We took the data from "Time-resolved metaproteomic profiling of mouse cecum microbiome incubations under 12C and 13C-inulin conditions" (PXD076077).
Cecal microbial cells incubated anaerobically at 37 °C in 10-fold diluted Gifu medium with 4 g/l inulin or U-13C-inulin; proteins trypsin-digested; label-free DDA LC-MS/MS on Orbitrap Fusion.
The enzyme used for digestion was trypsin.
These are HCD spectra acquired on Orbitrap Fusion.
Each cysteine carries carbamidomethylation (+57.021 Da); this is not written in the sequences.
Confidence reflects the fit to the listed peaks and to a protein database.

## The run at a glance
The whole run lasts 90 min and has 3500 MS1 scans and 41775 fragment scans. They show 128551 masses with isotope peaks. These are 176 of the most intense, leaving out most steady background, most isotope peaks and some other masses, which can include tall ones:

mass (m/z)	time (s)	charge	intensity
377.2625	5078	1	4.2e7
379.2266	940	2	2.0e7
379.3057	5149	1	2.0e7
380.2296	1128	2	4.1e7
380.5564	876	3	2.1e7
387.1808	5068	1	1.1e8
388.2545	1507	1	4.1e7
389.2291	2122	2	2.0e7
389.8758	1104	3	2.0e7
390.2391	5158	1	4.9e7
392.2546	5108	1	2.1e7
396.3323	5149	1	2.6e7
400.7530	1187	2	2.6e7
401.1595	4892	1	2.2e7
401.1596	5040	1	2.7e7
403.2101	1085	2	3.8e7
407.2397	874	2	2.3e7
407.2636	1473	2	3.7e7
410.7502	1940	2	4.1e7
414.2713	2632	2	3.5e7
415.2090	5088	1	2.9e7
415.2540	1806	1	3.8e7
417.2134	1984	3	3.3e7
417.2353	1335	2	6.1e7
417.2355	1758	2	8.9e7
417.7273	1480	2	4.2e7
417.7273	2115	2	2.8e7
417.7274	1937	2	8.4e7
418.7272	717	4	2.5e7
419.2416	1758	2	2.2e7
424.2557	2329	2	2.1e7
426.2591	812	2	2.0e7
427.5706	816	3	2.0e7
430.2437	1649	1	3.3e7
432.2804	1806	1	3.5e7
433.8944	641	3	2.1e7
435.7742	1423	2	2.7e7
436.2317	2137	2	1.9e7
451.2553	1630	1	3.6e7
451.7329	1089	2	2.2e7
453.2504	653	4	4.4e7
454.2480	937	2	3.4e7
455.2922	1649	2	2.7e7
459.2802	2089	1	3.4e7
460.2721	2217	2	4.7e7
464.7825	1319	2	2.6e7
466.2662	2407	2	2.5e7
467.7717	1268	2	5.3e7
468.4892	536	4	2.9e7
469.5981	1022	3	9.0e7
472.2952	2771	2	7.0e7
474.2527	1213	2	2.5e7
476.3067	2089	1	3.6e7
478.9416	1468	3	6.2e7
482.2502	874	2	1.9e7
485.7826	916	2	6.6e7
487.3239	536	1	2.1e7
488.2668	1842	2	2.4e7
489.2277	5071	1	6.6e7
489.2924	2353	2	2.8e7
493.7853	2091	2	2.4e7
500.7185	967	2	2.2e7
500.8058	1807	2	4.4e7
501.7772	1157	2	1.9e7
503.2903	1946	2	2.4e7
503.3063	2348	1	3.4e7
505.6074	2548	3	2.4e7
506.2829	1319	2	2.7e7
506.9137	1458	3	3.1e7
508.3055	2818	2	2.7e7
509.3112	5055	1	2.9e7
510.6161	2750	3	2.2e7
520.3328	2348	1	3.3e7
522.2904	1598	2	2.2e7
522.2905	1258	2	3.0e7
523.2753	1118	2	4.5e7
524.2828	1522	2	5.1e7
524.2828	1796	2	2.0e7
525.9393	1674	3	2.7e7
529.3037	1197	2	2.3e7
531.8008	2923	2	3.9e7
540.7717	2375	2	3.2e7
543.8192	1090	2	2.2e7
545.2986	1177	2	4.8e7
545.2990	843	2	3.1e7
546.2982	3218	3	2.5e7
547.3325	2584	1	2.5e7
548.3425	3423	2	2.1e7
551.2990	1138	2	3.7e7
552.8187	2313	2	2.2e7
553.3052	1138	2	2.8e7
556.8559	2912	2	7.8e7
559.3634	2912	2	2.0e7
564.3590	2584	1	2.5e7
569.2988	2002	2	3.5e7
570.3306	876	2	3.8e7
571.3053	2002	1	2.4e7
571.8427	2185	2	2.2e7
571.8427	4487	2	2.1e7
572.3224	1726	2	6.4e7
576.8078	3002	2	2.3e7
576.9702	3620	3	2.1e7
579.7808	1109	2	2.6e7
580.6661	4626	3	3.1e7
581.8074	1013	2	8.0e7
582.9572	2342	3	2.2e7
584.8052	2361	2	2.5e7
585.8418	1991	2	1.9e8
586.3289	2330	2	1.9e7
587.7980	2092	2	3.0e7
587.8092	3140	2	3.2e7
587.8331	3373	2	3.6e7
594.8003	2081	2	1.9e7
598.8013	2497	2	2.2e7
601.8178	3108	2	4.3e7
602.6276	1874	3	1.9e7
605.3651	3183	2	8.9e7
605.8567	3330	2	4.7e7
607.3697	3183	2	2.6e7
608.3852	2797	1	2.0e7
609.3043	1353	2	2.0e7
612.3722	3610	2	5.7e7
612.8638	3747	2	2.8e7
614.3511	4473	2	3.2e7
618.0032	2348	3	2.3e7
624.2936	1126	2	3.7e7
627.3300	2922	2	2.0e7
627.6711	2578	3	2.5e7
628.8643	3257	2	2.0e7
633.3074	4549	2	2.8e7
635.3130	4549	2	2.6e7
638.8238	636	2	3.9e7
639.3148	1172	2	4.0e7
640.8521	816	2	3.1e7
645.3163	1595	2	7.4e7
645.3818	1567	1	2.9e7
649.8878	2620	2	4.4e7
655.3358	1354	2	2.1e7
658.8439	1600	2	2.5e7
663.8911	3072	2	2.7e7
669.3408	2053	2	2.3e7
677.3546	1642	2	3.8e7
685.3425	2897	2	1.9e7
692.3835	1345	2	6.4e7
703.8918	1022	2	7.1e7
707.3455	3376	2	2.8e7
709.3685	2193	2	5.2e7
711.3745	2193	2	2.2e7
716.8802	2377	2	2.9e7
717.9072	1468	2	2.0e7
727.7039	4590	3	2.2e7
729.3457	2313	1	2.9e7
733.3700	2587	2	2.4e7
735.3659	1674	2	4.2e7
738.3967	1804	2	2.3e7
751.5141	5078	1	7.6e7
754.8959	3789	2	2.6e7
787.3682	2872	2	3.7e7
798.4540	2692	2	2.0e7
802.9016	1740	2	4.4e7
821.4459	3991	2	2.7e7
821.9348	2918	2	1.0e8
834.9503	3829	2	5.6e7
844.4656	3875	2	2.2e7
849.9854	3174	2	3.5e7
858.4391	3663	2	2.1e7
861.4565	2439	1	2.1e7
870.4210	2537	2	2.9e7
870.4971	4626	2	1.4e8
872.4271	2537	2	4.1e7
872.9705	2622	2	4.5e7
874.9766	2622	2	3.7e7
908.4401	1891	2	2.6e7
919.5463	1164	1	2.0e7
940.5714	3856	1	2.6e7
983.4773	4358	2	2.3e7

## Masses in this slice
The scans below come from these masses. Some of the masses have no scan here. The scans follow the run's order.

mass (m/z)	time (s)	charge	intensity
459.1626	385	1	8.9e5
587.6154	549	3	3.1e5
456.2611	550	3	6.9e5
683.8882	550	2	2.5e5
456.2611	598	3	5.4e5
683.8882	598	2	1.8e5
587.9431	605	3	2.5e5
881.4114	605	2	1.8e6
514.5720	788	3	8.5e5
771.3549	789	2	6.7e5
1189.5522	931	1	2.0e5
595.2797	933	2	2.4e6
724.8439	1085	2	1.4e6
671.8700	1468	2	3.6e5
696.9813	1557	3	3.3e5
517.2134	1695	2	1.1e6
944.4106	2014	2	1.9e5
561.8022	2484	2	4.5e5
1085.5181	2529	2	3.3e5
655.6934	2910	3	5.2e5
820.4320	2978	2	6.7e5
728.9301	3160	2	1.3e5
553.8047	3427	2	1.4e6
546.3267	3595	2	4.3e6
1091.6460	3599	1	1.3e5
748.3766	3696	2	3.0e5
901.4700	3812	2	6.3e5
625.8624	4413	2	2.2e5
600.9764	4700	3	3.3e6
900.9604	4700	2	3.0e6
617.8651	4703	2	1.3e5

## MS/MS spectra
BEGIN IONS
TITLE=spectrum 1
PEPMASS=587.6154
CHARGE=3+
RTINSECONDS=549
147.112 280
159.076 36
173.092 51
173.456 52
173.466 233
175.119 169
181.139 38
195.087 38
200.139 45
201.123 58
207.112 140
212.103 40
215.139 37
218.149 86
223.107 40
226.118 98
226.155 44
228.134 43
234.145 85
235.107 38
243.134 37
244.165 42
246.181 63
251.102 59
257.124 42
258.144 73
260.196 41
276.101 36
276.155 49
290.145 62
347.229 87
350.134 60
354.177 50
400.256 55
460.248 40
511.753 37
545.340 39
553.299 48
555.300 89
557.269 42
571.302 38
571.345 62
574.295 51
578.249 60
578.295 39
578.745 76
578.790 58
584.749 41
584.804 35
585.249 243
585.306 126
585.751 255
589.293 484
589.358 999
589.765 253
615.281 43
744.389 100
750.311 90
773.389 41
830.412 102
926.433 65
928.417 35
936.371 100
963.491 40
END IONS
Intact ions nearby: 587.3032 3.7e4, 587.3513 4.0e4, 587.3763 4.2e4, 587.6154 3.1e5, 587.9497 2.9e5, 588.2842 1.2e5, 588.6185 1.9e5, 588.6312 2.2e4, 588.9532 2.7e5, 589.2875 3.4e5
Interpretation: YSAGQAPQQGAQNGQQK
Certainty: 90%
What each peak is: 147.112 y_1, 223.107 a_2, 251.102 b_2, 258.144 y_2-NH3, 460.248 y_4, 557.269 y_5-NH3, 574.295 y_5, 578.249 b_6, 773.389 y_7, 830.412 y_8

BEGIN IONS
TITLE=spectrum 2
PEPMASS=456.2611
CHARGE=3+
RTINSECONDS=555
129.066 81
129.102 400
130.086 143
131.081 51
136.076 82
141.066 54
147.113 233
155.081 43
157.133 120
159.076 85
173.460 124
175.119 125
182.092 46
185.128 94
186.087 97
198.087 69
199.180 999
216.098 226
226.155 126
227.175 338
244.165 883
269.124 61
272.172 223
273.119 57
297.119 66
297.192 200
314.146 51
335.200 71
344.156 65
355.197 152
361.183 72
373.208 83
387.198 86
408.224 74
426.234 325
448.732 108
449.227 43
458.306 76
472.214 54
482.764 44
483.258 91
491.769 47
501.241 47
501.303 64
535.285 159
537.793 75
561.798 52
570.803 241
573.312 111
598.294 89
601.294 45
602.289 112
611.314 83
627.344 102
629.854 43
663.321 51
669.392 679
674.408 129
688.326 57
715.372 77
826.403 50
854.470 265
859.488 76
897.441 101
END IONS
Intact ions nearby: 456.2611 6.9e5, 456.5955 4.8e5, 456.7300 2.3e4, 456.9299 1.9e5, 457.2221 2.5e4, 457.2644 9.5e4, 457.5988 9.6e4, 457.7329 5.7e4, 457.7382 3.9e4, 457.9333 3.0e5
Interpretation: ILASQGQPAKEPK
Certainty: 99%
What each peak is: 129.102 y_1-H2O, 130.086 y_1-NH3, 131.081 internal AS-CO, 141.066 internal AS-H2O, 147.113 y_1, 157.133 internal LA-CO, 159.076 internal AS, 185.128 internal LA, 186.087 internal QG, 198.087 internal SQ-H2O, 199.180 a_2, 216.098 internal SQ, 226.155 y_2-H2O, 227.175 b_2, 244.165 y_2, 273.119 internal SQG, 297.192 internal PAK, 314.146 internal QGQ, 335.200 y_6++, 344.156 internal ASQG, 355.197 y_3-H2O, 373.208 y_3, 426.234 internal PAKE, 482.764 y_9-H2O++, 483.258 y_9-NH3++, 491.769 y_9++, 501.303 y_4, 535.285 y_10++, 561.798 y_11-H2O++, 570.803 y_11++, 627.344 y_12++, 669.392 y_6, 854.470 y_8

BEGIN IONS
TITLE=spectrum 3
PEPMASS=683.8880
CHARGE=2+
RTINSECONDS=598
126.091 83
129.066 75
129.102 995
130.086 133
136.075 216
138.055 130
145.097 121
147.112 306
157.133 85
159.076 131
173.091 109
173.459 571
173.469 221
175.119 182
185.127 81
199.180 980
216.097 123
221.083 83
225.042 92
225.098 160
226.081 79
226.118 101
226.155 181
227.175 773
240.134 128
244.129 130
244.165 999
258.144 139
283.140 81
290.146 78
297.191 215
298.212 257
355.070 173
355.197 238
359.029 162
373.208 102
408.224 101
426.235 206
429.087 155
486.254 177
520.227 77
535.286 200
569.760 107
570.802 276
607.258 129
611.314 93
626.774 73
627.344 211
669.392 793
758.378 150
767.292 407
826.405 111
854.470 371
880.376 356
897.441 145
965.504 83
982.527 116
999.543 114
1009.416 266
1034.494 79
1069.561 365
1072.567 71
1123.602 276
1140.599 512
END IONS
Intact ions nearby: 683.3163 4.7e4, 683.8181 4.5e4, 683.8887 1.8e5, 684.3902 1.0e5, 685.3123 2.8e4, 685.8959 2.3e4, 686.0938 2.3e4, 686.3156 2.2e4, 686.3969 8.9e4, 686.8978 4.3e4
The same neutral mass as scan 2, in a different charge state. Shared peaks include scan 2's y_1, y_2, y_3, y_6, y_8, y_10++, y_11++ and y_12++.
Interpretation: ILASQGQPAKEPK
Certainty: 99%
What each peak is: 129.102 y_1-H2O, 130.086 y_1-NH3, 147.112 y_1, 157.133 internal LA-CO, 159.076 internal AS, 185.127 internal LA, 199.180 a_2, 216.097 internal SQ, 226.118 internal QP, 226.155 y_2-H2O, 227.175 b_2, 240.134 internal KE-H2O, 244.165 y_2, 258.144 internal KE, 283.140 internal GQP, 297.191 internal PAK, 298.212 b_3, 355.197 y_3-H2O, 373.208 y_3, 426.235 internal PAKE, 535.286 y_10++, 570.802 y_11++, 627.344 y_12++, 669.392 y_6, 854.470 y_8, 965.504 y_9-NH3, 982.527 y_9, 1069.561 y_10, 1123.602 b_11, 1140.599 y_11

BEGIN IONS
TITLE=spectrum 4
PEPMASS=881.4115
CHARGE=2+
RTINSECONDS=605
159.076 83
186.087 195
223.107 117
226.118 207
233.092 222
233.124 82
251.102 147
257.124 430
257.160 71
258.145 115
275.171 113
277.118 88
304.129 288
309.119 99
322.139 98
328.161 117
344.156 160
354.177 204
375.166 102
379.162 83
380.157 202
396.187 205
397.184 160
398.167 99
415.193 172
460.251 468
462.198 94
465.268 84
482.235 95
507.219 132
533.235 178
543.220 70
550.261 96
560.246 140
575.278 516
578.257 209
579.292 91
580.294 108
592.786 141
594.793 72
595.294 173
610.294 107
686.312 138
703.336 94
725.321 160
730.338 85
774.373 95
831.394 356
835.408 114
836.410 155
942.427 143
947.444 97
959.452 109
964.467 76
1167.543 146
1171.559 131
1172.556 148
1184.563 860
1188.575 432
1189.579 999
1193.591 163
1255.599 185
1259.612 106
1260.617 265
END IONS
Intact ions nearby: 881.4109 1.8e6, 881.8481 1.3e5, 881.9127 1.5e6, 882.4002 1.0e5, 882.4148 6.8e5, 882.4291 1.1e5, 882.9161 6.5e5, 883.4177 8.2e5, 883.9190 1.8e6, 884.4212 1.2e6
Relative to scan 1, this peptide measures about 0.98 Da heavier. Recurring here: that scan's b_2, b_6 and y_4. Moved by the same mass: scan 1's y_5 to 575.278, y_7 to 774.373, y_8 to 831.394.
Interpretation: YSAGQAPQQGAQN[Deamidated]GQQK
Certainty: 99%
What each peak is: 159.076 internal SA, 186.087 internal GQ, 223.107 a_2, 226.118 internal PQ, 233.092 b_2-H2O, 251.102 b_2, 257.124 internal QQ, 257.160 y_2-H2O, 258.145 y_2-NH3, 275.171 y_2, 304.129 b_3-H2O, 322.139 b_3, 328.161 internal AGQA, 344.156 internal SAGQ, 354.177 internal PQQ, 379.162 b_4, 460.251 y_4, 482.235 internal PQQGA, 507.219 b_5, 550.261 a_6, 560.246 b_6-H2O, 575.278 y_5, 578.257 b_6, 592.786 y_11++, 610.294 internal PQQGAQ, 686.312 y_6-NH3, 703.336 y_6, 774.373 y_7, 831.394 y_8, 942.427 y_9-NH3, 959.452 y_9, 1167.543 y_11-NH3, 1184.563 y_11, 1255.599 y_12

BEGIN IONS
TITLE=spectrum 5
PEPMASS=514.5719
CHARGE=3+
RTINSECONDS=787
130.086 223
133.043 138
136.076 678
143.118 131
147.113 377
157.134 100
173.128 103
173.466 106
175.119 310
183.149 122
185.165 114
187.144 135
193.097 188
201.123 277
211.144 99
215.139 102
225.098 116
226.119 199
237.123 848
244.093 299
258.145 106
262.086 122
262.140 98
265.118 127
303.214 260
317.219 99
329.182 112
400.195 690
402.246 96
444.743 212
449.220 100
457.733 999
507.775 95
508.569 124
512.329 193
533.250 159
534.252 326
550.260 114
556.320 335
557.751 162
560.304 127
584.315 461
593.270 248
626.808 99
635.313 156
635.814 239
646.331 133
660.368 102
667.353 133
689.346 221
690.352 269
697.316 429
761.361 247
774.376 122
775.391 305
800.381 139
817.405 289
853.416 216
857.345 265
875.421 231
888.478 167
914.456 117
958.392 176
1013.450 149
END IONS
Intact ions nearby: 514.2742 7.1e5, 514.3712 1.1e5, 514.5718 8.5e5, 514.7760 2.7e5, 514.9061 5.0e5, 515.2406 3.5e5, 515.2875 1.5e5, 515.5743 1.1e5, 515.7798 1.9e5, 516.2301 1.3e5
Interpretation: RAGDIATCYSNADK
Certainty: 99%
What each peak is: 130.086 y_1-NH3, 133.043 immonium C(cam), 136.076 immonium Y, 147.113 y_1, 244.093 internal AGD, 262.140 y_2, 400.195 b_4, 508.569 p-H2O+++, 534.252 y_5, 556.320 a_6, 584.315 b_6, 667.353 b_7-H2O, 697.316 y_6, 857.345 y_7, 958.392 y_8

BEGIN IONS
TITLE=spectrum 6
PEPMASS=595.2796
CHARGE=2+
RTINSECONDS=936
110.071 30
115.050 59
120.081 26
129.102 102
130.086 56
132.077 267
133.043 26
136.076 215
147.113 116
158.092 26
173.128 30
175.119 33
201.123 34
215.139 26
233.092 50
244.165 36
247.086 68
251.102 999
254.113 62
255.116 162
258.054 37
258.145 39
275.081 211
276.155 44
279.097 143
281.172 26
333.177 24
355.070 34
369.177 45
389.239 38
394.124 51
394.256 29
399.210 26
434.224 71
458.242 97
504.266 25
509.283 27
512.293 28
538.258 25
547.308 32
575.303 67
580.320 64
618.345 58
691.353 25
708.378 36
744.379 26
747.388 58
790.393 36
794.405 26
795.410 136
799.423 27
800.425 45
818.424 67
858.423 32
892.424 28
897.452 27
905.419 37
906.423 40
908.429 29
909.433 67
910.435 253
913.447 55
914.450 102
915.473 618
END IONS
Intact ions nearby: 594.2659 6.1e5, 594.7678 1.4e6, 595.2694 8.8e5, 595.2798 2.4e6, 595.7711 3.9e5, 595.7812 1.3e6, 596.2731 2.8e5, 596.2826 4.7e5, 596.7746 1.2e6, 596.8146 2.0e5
Interpretation: NCPVDAISGEK
Certainty: 90%
What each peak is: 129.102 y_1-H2O, 130.086 y_1-NH3, 133.043 immonium C(cam), 147.113 y_1, 247.086 a_2, 258.054 b_2-NH3, 258.145 y_2-H2O, 275.081 b_2, 276.155 y_2, 333.177 y_3, 458.242 y_9++, 538.258 y_10++, 818.424 y_8, 915.473 y_9

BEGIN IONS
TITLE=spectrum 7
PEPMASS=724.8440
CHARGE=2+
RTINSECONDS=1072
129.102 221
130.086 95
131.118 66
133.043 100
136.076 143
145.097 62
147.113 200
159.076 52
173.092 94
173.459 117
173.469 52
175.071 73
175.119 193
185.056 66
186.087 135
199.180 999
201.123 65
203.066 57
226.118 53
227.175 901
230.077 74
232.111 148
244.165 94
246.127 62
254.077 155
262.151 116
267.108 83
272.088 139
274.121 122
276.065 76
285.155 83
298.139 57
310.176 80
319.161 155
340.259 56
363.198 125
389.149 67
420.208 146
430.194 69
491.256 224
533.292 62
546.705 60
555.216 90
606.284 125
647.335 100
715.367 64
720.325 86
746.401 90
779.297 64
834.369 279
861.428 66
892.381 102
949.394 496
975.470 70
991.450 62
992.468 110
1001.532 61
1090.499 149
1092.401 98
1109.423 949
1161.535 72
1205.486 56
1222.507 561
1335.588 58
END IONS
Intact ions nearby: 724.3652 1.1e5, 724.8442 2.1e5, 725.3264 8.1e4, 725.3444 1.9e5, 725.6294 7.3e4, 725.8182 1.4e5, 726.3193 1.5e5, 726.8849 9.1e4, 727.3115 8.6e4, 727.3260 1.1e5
Interpretation: ILICDNNDQTSR
Certainty: 99%
What each peak is: 133.043 immonium C(cam), 175.119 y_1, 199.180 a_2, 227.175 b_2, 230.077 internal DN, 246.127 internal IC-CO, 262.151 y_2, 274.121 internal IC, 276.065 internal CD, 340.259 b_3, 363.198 y_3, 389.149 internal ICD, 491.256 y_4, 546.705 y_9-NH3++, 555.216 y_9++, 606.284 y_5, 720.325 y_6, 834.369 y_7, 949.394 y_8, 1092.401 y_9-NH3, 1109.423 y_9, 1205.486 y_10-NH3, 1222.507 y_10, 1335.588 y_11

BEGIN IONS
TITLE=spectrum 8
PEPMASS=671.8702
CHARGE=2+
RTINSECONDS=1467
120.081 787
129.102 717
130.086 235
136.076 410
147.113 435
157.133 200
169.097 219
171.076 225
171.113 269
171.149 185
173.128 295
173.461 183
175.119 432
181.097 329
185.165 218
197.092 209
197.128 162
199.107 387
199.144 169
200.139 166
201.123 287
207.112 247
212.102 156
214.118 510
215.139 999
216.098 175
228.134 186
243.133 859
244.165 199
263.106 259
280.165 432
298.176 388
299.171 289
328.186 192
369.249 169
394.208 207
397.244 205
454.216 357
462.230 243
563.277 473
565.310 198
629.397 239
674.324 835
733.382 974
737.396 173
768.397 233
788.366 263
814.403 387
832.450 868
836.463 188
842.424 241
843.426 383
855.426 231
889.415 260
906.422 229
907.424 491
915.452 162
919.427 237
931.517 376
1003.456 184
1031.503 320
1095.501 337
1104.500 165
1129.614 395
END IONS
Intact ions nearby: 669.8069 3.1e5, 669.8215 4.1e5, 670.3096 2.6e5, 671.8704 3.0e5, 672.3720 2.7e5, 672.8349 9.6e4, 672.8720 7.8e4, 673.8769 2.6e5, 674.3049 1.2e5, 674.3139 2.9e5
Interpretation: VNPTVVGITGSNGK
Certainty: 99%
What each peak is: 129.102 y_1-H2O, 130.086 y_1-NH3, 147.113 y_1, 197.092 b_2-NH3, 214.118 b_2, 280.165 internal PTV-H2O, 298.176 internal PTV, 369.249 internal VVGI, 394.208 b_4-H2O, 397.244 internal PTVV, 462.230 y_5, 563.277 y_6, 565.310 y_12++, 733.382 y_8, 832.450 y_9, 931.517 y_10, 1129.614 y_12

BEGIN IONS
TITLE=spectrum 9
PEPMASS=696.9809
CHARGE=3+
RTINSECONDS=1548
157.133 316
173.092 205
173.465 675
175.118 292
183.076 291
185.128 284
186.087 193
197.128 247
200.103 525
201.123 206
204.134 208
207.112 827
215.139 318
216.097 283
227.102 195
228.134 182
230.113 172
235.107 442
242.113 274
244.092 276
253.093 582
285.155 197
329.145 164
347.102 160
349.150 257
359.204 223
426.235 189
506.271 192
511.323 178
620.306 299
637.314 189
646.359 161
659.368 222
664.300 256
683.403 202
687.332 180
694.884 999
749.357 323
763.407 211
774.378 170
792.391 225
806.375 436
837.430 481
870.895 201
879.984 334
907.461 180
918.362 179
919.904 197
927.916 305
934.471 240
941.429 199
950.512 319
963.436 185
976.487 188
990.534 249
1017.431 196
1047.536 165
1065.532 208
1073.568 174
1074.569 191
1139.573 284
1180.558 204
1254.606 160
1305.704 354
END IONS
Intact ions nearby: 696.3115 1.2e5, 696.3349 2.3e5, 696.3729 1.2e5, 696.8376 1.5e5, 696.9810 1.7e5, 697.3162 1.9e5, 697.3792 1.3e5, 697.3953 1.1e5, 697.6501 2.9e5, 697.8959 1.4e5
Interpretation: YANENGLM[Oxidation]DGTSADKFSPR
Certainty: 99%
What each peak is: 175.118 y_1, 207.112 a_2, 235.107 b_2, 285.155 internal NGL, 349.150 b_3, 359.204 y_3, 506.271 y_4, 664.300 y_12++, 749.357 y_14++, 774.378 y_15-CH4SO++, 806.375 y_15++, 870.895 y_16++, 907.461 y_8, 927.916 y_17++, 963.436 y_18++, 1017.431 b_10-CH4SO, 1065.532 y_10, 1180.558 y_11

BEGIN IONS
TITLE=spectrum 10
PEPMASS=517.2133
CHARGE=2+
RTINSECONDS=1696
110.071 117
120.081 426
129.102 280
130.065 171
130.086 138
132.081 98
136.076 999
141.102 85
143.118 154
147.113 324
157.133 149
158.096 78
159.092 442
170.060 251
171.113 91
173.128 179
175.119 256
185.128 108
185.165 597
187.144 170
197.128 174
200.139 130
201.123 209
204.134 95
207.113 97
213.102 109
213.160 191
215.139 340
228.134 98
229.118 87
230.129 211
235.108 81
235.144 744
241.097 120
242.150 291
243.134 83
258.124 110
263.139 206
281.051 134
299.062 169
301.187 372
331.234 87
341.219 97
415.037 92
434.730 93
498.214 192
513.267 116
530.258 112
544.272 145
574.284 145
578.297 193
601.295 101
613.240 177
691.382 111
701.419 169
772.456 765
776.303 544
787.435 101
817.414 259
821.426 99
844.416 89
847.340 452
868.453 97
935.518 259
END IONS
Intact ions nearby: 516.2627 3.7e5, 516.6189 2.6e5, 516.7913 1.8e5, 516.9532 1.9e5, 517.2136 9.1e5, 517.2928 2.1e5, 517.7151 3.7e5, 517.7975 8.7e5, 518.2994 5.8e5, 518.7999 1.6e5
Interpretation: WAYDCYR
Certainty: 98%
What each peak is: 136.076 immonium Y, 159.092 immonium W, 175.119 y_1, 230.129 a_2, 258.124 b_2, 498.214 y_3, 613.240 y_4, 776.303 y_5, 847.340 y_6

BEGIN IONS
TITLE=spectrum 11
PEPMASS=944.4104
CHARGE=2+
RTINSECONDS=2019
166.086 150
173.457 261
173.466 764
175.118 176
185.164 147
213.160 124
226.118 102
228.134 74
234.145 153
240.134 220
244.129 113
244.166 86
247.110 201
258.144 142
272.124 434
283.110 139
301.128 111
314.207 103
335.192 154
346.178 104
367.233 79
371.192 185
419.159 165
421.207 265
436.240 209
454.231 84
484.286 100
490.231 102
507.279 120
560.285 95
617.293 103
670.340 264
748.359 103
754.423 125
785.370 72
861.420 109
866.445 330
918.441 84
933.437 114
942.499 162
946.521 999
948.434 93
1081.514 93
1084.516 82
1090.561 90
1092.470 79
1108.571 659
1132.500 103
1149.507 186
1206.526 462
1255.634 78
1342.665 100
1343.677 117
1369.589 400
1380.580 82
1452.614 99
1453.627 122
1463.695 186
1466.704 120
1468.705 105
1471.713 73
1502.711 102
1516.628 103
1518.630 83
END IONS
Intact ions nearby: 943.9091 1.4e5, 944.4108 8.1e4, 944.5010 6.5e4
Interpretation: unassigned

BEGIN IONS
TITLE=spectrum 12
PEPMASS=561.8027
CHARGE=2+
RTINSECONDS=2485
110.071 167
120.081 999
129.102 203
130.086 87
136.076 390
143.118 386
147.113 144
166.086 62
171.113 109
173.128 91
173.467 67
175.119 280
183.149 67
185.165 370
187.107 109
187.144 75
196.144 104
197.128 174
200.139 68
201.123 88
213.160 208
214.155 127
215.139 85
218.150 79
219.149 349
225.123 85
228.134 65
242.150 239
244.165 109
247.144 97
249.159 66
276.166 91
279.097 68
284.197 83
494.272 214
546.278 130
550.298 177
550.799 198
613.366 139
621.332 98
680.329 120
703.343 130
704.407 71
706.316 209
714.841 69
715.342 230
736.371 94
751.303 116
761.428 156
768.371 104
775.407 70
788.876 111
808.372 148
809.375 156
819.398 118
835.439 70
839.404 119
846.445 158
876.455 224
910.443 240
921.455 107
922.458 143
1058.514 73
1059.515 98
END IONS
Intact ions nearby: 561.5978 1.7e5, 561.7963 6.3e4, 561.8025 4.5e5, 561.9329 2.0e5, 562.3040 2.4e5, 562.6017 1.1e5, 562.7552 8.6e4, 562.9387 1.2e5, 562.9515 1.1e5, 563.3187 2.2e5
Interpretation: VLAAM[Oxidation]FEGLR
Certainty: 99%
What each peak is: 120.081 immonium F, 175.119 y_1, 185.165 a_2, 213.160 b_2, 284.197 b_3, 621.332 y_5, 768.371 y_6, 775.407 y_7-CH4SO, 839.404 y_7, 846.445 y_8-CH4SO, 910.443 y_8

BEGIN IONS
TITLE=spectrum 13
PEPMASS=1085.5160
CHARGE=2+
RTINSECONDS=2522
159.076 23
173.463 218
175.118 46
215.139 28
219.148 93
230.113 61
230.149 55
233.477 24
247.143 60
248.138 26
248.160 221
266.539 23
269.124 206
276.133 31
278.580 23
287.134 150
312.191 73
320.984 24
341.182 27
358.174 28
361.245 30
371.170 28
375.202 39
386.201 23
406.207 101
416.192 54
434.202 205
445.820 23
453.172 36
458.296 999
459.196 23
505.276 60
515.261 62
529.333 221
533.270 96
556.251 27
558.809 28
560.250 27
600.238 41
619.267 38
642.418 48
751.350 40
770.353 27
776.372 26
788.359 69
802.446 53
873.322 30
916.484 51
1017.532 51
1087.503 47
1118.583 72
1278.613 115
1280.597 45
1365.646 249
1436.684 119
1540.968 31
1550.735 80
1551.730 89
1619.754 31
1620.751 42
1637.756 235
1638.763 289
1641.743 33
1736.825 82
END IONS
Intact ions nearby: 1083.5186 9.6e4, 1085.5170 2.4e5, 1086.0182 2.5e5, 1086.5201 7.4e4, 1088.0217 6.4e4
Interpretation: GTQFVSNASCTTNCLAPITK
Certainty: 99%
What each peak is: 159.076 b_2, 215.139 internal IT, 219.148 internal FV-CO, 230.113 internal TQ, 230.149 y_2-H2O, 247.143 internal FV, 248.138 internal QF-CO, 248.160 y_2, 269.124 b_3-H2O, 276.133 internal QF, 287.134 b_3, 312.191 internal PIT, 361.245 y_3, 375.202 internal QFV, 406.207 a_4, 416.192 b_4-H2O, 434.202 b_4, 458.296 y_4, 505.276 a_5, 515.261 b_5-H2O, 529.333 y_5, 533.270 b_5, 642.418 y_6, 788.359 b_8-NH3, 802.446 y_7, 916.484 y_8, 1017.532 y_9, 1118.583 y_10, 1278.613 y_11, 1365.646 y_12, 1436.684 y_13, 1550.735 y_14, 1551.730 y_14 13C, 1619.754 y_15-H2O, 1620.751 y_15-H2O 13C, 1637.756 y_15, 1638.763 y_15 13C, 1736.825 y_16

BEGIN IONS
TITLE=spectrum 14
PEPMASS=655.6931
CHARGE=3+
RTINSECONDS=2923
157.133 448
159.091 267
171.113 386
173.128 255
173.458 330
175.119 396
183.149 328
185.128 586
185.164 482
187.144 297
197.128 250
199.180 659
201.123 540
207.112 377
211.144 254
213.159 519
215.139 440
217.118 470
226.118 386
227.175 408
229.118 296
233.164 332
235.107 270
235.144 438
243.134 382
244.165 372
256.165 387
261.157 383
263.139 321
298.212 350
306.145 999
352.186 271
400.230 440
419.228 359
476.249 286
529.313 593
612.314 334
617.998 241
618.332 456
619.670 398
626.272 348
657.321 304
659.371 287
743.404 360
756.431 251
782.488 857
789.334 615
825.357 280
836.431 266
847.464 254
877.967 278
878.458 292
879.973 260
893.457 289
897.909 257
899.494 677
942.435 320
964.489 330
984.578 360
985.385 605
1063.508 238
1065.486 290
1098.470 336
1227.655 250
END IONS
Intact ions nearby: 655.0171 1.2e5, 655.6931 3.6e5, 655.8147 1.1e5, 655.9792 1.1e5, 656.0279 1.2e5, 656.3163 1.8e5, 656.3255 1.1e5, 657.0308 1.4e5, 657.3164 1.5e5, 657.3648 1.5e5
Interpretation: LPNGEVKPTQELVDALNK
Certainty: 60%
What each peak is: 183.149 a_2, 211.144 b_2, 261.157 y_2, 617.998 y_17+++, 618.332 y_17+++ 13C, 659.371 y_6, 877.967 y_16++, 1227.655 y_11

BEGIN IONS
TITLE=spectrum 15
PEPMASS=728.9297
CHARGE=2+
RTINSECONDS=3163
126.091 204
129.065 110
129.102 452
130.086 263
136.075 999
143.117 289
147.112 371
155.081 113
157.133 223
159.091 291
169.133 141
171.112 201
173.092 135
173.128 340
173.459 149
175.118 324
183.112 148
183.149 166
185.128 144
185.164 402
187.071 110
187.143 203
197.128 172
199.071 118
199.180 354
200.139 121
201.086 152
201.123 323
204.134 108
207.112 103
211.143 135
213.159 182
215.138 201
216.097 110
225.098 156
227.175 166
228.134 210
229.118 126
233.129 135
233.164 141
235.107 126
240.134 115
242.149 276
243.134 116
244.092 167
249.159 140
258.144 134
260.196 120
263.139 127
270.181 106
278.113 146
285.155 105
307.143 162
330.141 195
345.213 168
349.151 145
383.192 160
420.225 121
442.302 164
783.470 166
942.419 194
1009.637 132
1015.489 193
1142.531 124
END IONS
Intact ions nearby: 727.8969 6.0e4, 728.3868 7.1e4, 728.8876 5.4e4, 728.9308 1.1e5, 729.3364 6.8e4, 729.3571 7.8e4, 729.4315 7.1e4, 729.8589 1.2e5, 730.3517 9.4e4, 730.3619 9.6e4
Interpretation: YGGAVLLGVNAPVVK
Certainty: 90%
What each peak is: 129.102 y_1-H2O, 130.086 y_1-NH3, 136.075 immonium Y, 147.112 y_1, 278.113 b_3, 349.151 b_4, 442.302 y_4, 783.470 y_8, 1009.637 y_10

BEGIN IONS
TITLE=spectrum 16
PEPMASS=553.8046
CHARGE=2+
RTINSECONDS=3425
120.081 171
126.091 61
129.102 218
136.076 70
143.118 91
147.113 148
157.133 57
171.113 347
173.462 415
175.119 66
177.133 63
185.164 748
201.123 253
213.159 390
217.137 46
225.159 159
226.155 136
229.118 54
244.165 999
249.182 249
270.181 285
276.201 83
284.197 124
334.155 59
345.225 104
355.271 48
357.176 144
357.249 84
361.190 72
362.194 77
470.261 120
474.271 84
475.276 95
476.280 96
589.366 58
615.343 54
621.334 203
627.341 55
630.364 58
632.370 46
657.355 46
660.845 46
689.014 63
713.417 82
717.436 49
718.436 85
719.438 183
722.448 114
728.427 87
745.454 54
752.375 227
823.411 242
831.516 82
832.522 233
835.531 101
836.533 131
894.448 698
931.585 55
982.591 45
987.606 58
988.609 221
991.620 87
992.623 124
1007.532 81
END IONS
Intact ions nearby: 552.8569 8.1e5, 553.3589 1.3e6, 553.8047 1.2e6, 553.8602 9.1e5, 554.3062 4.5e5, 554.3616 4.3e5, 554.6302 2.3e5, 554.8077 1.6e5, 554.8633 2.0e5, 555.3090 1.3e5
Compared with scan 12, this peptide measures about 16.00 Da lighter. The peaks in common include scan 12's b_2, b_3, y_1 and y_5. Shifted by that mass: scan 12's y_6 to 752.375, y_7 to 823.411, y_8 to 894.448.
Interpretation: VLAAMFEGLR
Certainty: 99%
What each peak is: 120.081 immonium F, 175.119 y_1, 185.164 a_2, 213.159 b_2, 284.197 b_3, 345.225 y_3, 474.271 y_4, 621.334 y_5, 752.375 y_6, 823.411 y_7, 894.448 y_8, 1007.532 y_9

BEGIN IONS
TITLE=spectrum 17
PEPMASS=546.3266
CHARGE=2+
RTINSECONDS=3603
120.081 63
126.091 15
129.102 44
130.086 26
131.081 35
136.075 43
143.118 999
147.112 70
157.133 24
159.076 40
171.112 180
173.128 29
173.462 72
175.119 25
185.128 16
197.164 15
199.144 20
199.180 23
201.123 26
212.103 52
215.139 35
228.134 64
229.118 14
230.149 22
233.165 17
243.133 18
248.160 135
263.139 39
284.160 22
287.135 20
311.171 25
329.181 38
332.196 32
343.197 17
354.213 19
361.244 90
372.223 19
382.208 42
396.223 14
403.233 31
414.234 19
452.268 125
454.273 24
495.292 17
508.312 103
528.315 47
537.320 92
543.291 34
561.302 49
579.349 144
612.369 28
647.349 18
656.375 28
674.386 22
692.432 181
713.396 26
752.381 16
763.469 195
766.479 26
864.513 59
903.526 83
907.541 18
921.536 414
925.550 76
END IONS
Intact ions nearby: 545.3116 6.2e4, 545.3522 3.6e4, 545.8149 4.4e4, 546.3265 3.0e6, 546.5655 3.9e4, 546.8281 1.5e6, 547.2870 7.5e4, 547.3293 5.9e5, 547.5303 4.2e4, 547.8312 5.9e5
Interpretation: GIGTALAFITK
Certainty: 99%
What each peak is: 120.081 immonium F, 129.102 y_1-H2O, 130.086 y_1-NH3, 131.081 internal GT-CO, 143.118 a_2, 147.112 y_1, 157.133 internal AL-CO, 159.076 internal GT, 171.112 b_2, 185.128 internal AL, 215.139 internal IT, 228.134 b_3, 230.149 y_2-H2O, 248.160 y_2, 311.171 b_4-H2O, 329.181 b_4, 332.196 internal LAF, 343.197 internal IGTA, 361.244 y_3, 382.208 b_5-H2O, 403.233 internal ALAF, 452.268 y_9-H2O++, 495.292 b_6-H2O, 508.312 y_4, 537.320 p-H2O++, 579.349 y_5, 692.432 y_6, 713.396 b_8-H2O, 763.469 y_7, 864.513 y_8, 903.526 y_9-H2O, 921.536 y_9

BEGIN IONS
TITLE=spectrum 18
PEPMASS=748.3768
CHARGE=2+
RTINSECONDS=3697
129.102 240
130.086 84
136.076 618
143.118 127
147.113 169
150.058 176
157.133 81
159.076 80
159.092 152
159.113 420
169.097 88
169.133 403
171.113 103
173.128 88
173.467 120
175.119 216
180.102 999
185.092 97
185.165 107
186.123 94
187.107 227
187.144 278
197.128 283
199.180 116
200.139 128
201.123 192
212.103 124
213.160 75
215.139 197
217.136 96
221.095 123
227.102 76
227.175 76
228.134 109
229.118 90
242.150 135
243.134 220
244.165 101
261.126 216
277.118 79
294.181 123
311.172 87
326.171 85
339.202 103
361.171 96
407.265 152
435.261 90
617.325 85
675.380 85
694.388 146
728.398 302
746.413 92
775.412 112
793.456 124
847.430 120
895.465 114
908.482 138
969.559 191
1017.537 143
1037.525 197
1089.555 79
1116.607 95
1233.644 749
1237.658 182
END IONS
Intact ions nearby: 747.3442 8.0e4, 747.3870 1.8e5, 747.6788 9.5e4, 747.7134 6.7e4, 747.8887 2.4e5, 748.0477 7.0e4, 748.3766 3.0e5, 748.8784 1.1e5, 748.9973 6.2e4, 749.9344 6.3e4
Interpretation: YGEIVLTDQGCLK
Certainty: 30%
Alternative assignments: VDKDEDKIEEFK picked at isotope +1, 10%
What each peak is, taking the likeliest candidate: 129.102 y_1-H2O, 130.086 y_1-NH3, 136.076 immonium Y, 147.113 y_1, 221.095 b_2, 675.380 b_6

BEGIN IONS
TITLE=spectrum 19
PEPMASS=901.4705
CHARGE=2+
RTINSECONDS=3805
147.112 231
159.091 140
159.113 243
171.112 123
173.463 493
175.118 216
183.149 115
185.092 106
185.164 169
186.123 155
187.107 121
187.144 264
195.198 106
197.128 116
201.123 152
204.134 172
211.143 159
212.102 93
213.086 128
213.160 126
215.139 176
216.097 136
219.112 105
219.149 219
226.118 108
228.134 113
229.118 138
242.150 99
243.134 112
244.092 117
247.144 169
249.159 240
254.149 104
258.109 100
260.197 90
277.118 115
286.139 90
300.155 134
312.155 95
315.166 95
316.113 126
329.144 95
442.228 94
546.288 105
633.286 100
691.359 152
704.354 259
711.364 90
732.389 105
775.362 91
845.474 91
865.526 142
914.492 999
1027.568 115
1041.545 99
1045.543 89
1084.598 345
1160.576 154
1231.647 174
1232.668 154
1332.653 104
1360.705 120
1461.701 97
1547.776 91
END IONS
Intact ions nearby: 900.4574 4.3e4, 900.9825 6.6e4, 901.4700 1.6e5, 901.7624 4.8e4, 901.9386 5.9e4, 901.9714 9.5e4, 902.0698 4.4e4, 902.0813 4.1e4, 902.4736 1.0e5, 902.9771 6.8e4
Interpretation: AALGEEFGLPIGTNVEGK
Certainty: 99%
What each peak is: 147.112 y_1, 186.123 y_2-H2O, 187.107 y_2-NH3, 204.134 y_2, 242.150 internal ALG, 286.139 internal VEG, 300.155 internal LGE, 315.166 y_3-H2O, 316.113 internal GEE, 442.228 b_5, 546.288 y_5, 704.354 y_7, 775.362 b_8, 914.492 y_9, 1027.568 y_10, 1084.598 y_11, 1360.705 y_13

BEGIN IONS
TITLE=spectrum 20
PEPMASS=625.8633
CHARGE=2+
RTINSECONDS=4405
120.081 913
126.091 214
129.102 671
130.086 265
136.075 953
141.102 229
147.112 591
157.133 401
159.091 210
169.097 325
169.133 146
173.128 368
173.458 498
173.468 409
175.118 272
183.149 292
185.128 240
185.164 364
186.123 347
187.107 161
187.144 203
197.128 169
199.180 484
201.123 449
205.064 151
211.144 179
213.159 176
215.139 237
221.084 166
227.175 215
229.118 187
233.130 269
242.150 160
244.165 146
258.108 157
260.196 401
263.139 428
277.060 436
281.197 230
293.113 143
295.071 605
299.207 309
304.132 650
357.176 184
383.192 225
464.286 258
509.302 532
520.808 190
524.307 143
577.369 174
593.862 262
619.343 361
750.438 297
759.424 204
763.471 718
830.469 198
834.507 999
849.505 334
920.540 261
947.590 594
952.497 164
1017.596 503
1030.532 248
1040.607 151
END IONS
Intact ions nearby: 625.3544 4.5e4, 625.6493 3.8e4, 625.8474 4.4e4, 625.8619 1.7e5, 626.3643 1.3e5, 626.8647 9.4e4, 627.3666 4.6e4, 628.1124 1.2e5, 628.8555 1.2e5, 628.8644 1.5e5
Interpretation: VGM[Oxidation]IASVLGFLK
Certainty: 99%
What each peak is: 120.081 immonium F, 129.102 a_2, 130.086 y_1-NH3, 147.112 y_1, 260.196 y_2, 304.132 b_3, 464.286 y_4, 577.369 y_5, 593.862 p-CH4SO++, 763.471 y_7, 834.507 y_8, 947.590 y_9, 1040.607 b_11-CH4SO

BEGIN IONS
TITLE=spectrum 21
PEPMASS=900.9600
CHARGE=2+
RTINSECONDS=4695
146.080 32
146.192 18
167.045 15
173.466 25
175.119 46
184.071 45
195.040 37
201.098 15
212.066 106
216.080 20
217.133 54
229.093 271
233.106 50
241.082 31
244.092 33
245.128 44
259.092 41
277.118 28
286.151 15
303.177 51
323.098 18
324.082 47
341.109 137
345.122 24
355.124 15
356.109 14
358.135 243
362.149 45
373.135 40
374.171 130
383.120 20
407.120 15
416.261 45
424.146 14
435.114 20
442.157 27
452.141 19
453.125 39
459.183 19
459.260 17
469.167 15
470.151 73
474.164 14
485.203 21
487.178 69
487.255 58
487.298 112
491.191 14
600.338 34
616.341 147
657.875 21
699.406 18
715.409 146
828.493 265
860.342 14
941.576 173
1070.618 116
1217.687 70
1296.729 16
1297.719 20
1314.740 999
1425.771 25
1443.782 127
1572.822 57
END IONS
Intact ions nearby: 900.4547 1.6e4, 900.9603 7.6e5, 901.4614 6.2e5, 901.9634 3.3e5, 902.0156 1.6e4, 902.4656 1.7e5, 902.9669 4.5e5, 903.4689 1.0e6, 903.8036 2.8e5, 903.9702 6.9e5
Interpretation: NNEEPFEILVEAIQR
Certainty: 99%
What each peak is: 175.119 y_1, 201.098 a_2, 212.066 b_2-NH3, 217.133 internal PF-CO, 229.093 b_2, 241.082 internal EE-H2O, 244.092 internal NE, 245.128 internal PF, 259.092 internal EE, 277.118 internal FE, 286.151 y_2-NH3, 303.177 y_2, 341.109 b_3-NH3, 355.124 internal NEE-H2O, 358.135 b_3, 373.135 internal NEE, 374.171 internal EPF, 416.261 y_3, 459.183 a_4, 469.167 b_4-H2O, 470.151 b_4-NH3, 487.178 b_4, 487.255 internal PFEI, 487.298 y_4, 600.338 y_10-H2O++, 616.341 y_5, 657.875 y_11++, 699.406 internal PFEILV, 715.409 y_6, 828.493 y_7, 860.342 b_7, 941.576 y_8, 1070.618 y_9, 1217.687 y_10, 1296.729 y_11-H2O, 1297.719 y_11-NH3, 1314.740 y_11, 1425.771 y_12-H2O, 1443.782 y_12, 1572.822 y_13

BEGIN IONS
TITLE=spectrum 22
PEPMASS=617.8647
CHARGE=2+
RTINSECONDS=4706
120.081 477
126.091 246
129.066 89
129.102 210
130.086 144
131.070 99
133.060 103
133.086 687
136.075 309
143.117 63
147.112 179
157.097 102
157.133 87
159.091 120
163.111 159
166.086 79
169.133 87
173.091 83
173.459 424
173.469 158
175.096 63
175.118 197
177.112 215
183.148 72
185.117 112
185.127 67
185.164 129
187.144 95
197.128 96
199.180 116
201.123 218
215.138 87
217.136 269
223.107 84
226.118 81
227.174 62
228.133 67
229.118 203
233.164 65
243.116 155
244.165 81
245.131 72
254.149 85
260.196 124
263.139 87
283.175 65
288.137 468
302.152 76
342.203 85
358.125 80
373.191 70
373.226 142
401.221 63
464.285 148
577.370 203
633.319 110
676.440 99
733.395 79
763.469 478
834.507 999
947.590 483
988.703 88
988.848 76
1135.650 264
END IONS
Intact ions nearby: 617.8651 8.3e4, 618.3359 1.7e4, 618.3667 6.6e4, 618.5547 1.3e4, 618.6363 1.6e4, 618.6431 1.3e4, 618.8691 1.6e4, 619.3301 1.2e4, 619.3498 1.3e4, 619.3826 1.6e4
Relative to scan 20, this peptide measures about 16.00 Da lighter. The peaks in common include that scan's y_1, y_2, y_4, y_5, y_7, y_8 and y_9. Shifted by that mass: scan 20's b_3 to 288.137.
Interpretation: VGMIASVLGFLK
Certainty: 99%
What each peak is: 120.081 immonium F, 129.102 a_2, 130.086 y_1-NH3, 147.112 y_1, 157.097 b_2, 157.133 internal IA-CO, 185.127 internal IA, 217.136 internal MI-CO, 245.131 internal MI, 260.196 y_2, 288.137 b_3, 302.152 internal GMI, 373.191 internal GMIA, 373.226 a_4, 401.221 b_4, 464.285 y_4, 577.370 y_5, 676.440 y_6, 763.469 y_7, 834.507 y_8, 947.590 y_9, 1135.650 y_11

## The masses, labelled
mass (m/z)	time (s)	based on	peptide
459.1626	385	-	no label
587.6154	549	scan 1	YSAGQAPQQGAQNGQQK
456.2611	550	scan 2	ILASQGQPAKEPK
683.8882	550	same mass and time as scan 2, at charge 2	ILASQGQPAKEPK
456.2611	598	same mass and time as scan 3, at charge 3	ILASQGQPAKEPK
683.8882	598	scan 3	ILASQGQPAKEPK
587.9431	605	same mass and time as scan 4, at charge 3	YSAGQAPQQGAQN[Deamidated]GQQK
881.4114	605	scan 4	YSAGQAPQQGAQN[Deamidated]GQQK
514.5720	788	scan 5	RAGDIATCYSNADK
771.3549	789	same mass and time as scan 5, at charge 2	RAGDIATCYSNADK
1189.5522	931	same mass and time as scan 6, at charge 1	NCPVDAISGEK
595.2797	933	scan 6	NCPVDAISGEK
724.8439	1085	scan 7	ILICDNNDQTSR
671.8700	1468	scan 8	VNPTVVGITGSNGK
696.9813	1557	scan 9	YANENGLM[Oxidation]DGTSADKFSPR
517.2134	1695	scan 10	WAYDCYR
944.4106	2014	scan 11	no label
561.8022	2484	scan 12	VLAAM[Oxidation]FEGLR
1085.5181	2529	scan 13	GTQFVSNASCTTNCLAPITK
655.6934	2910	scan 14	LPNGEVKPTQELVDALNK (uncertain)
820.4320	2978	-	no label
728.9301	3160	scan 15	YGGAVLLGVNAPVVK
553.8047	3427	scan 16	VLAAMFEGLR
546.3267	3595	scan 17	GIGTALAFITK
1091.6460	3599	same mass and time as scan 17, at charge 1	GIGTALAFITK
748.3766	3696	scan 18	YGEIVLTDQGCLK (only a guess)
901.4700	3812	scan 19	AALGEEFGLPIGTNVEGK
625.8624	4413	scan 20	VGM[Oxidation]IASVLGFLK
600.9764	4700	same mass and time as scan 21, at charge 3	NNEEPFEILVEAIQR
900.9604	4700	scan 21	NNEEPFEILVEAIQR
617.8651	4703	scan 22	VGMIASVLGFLK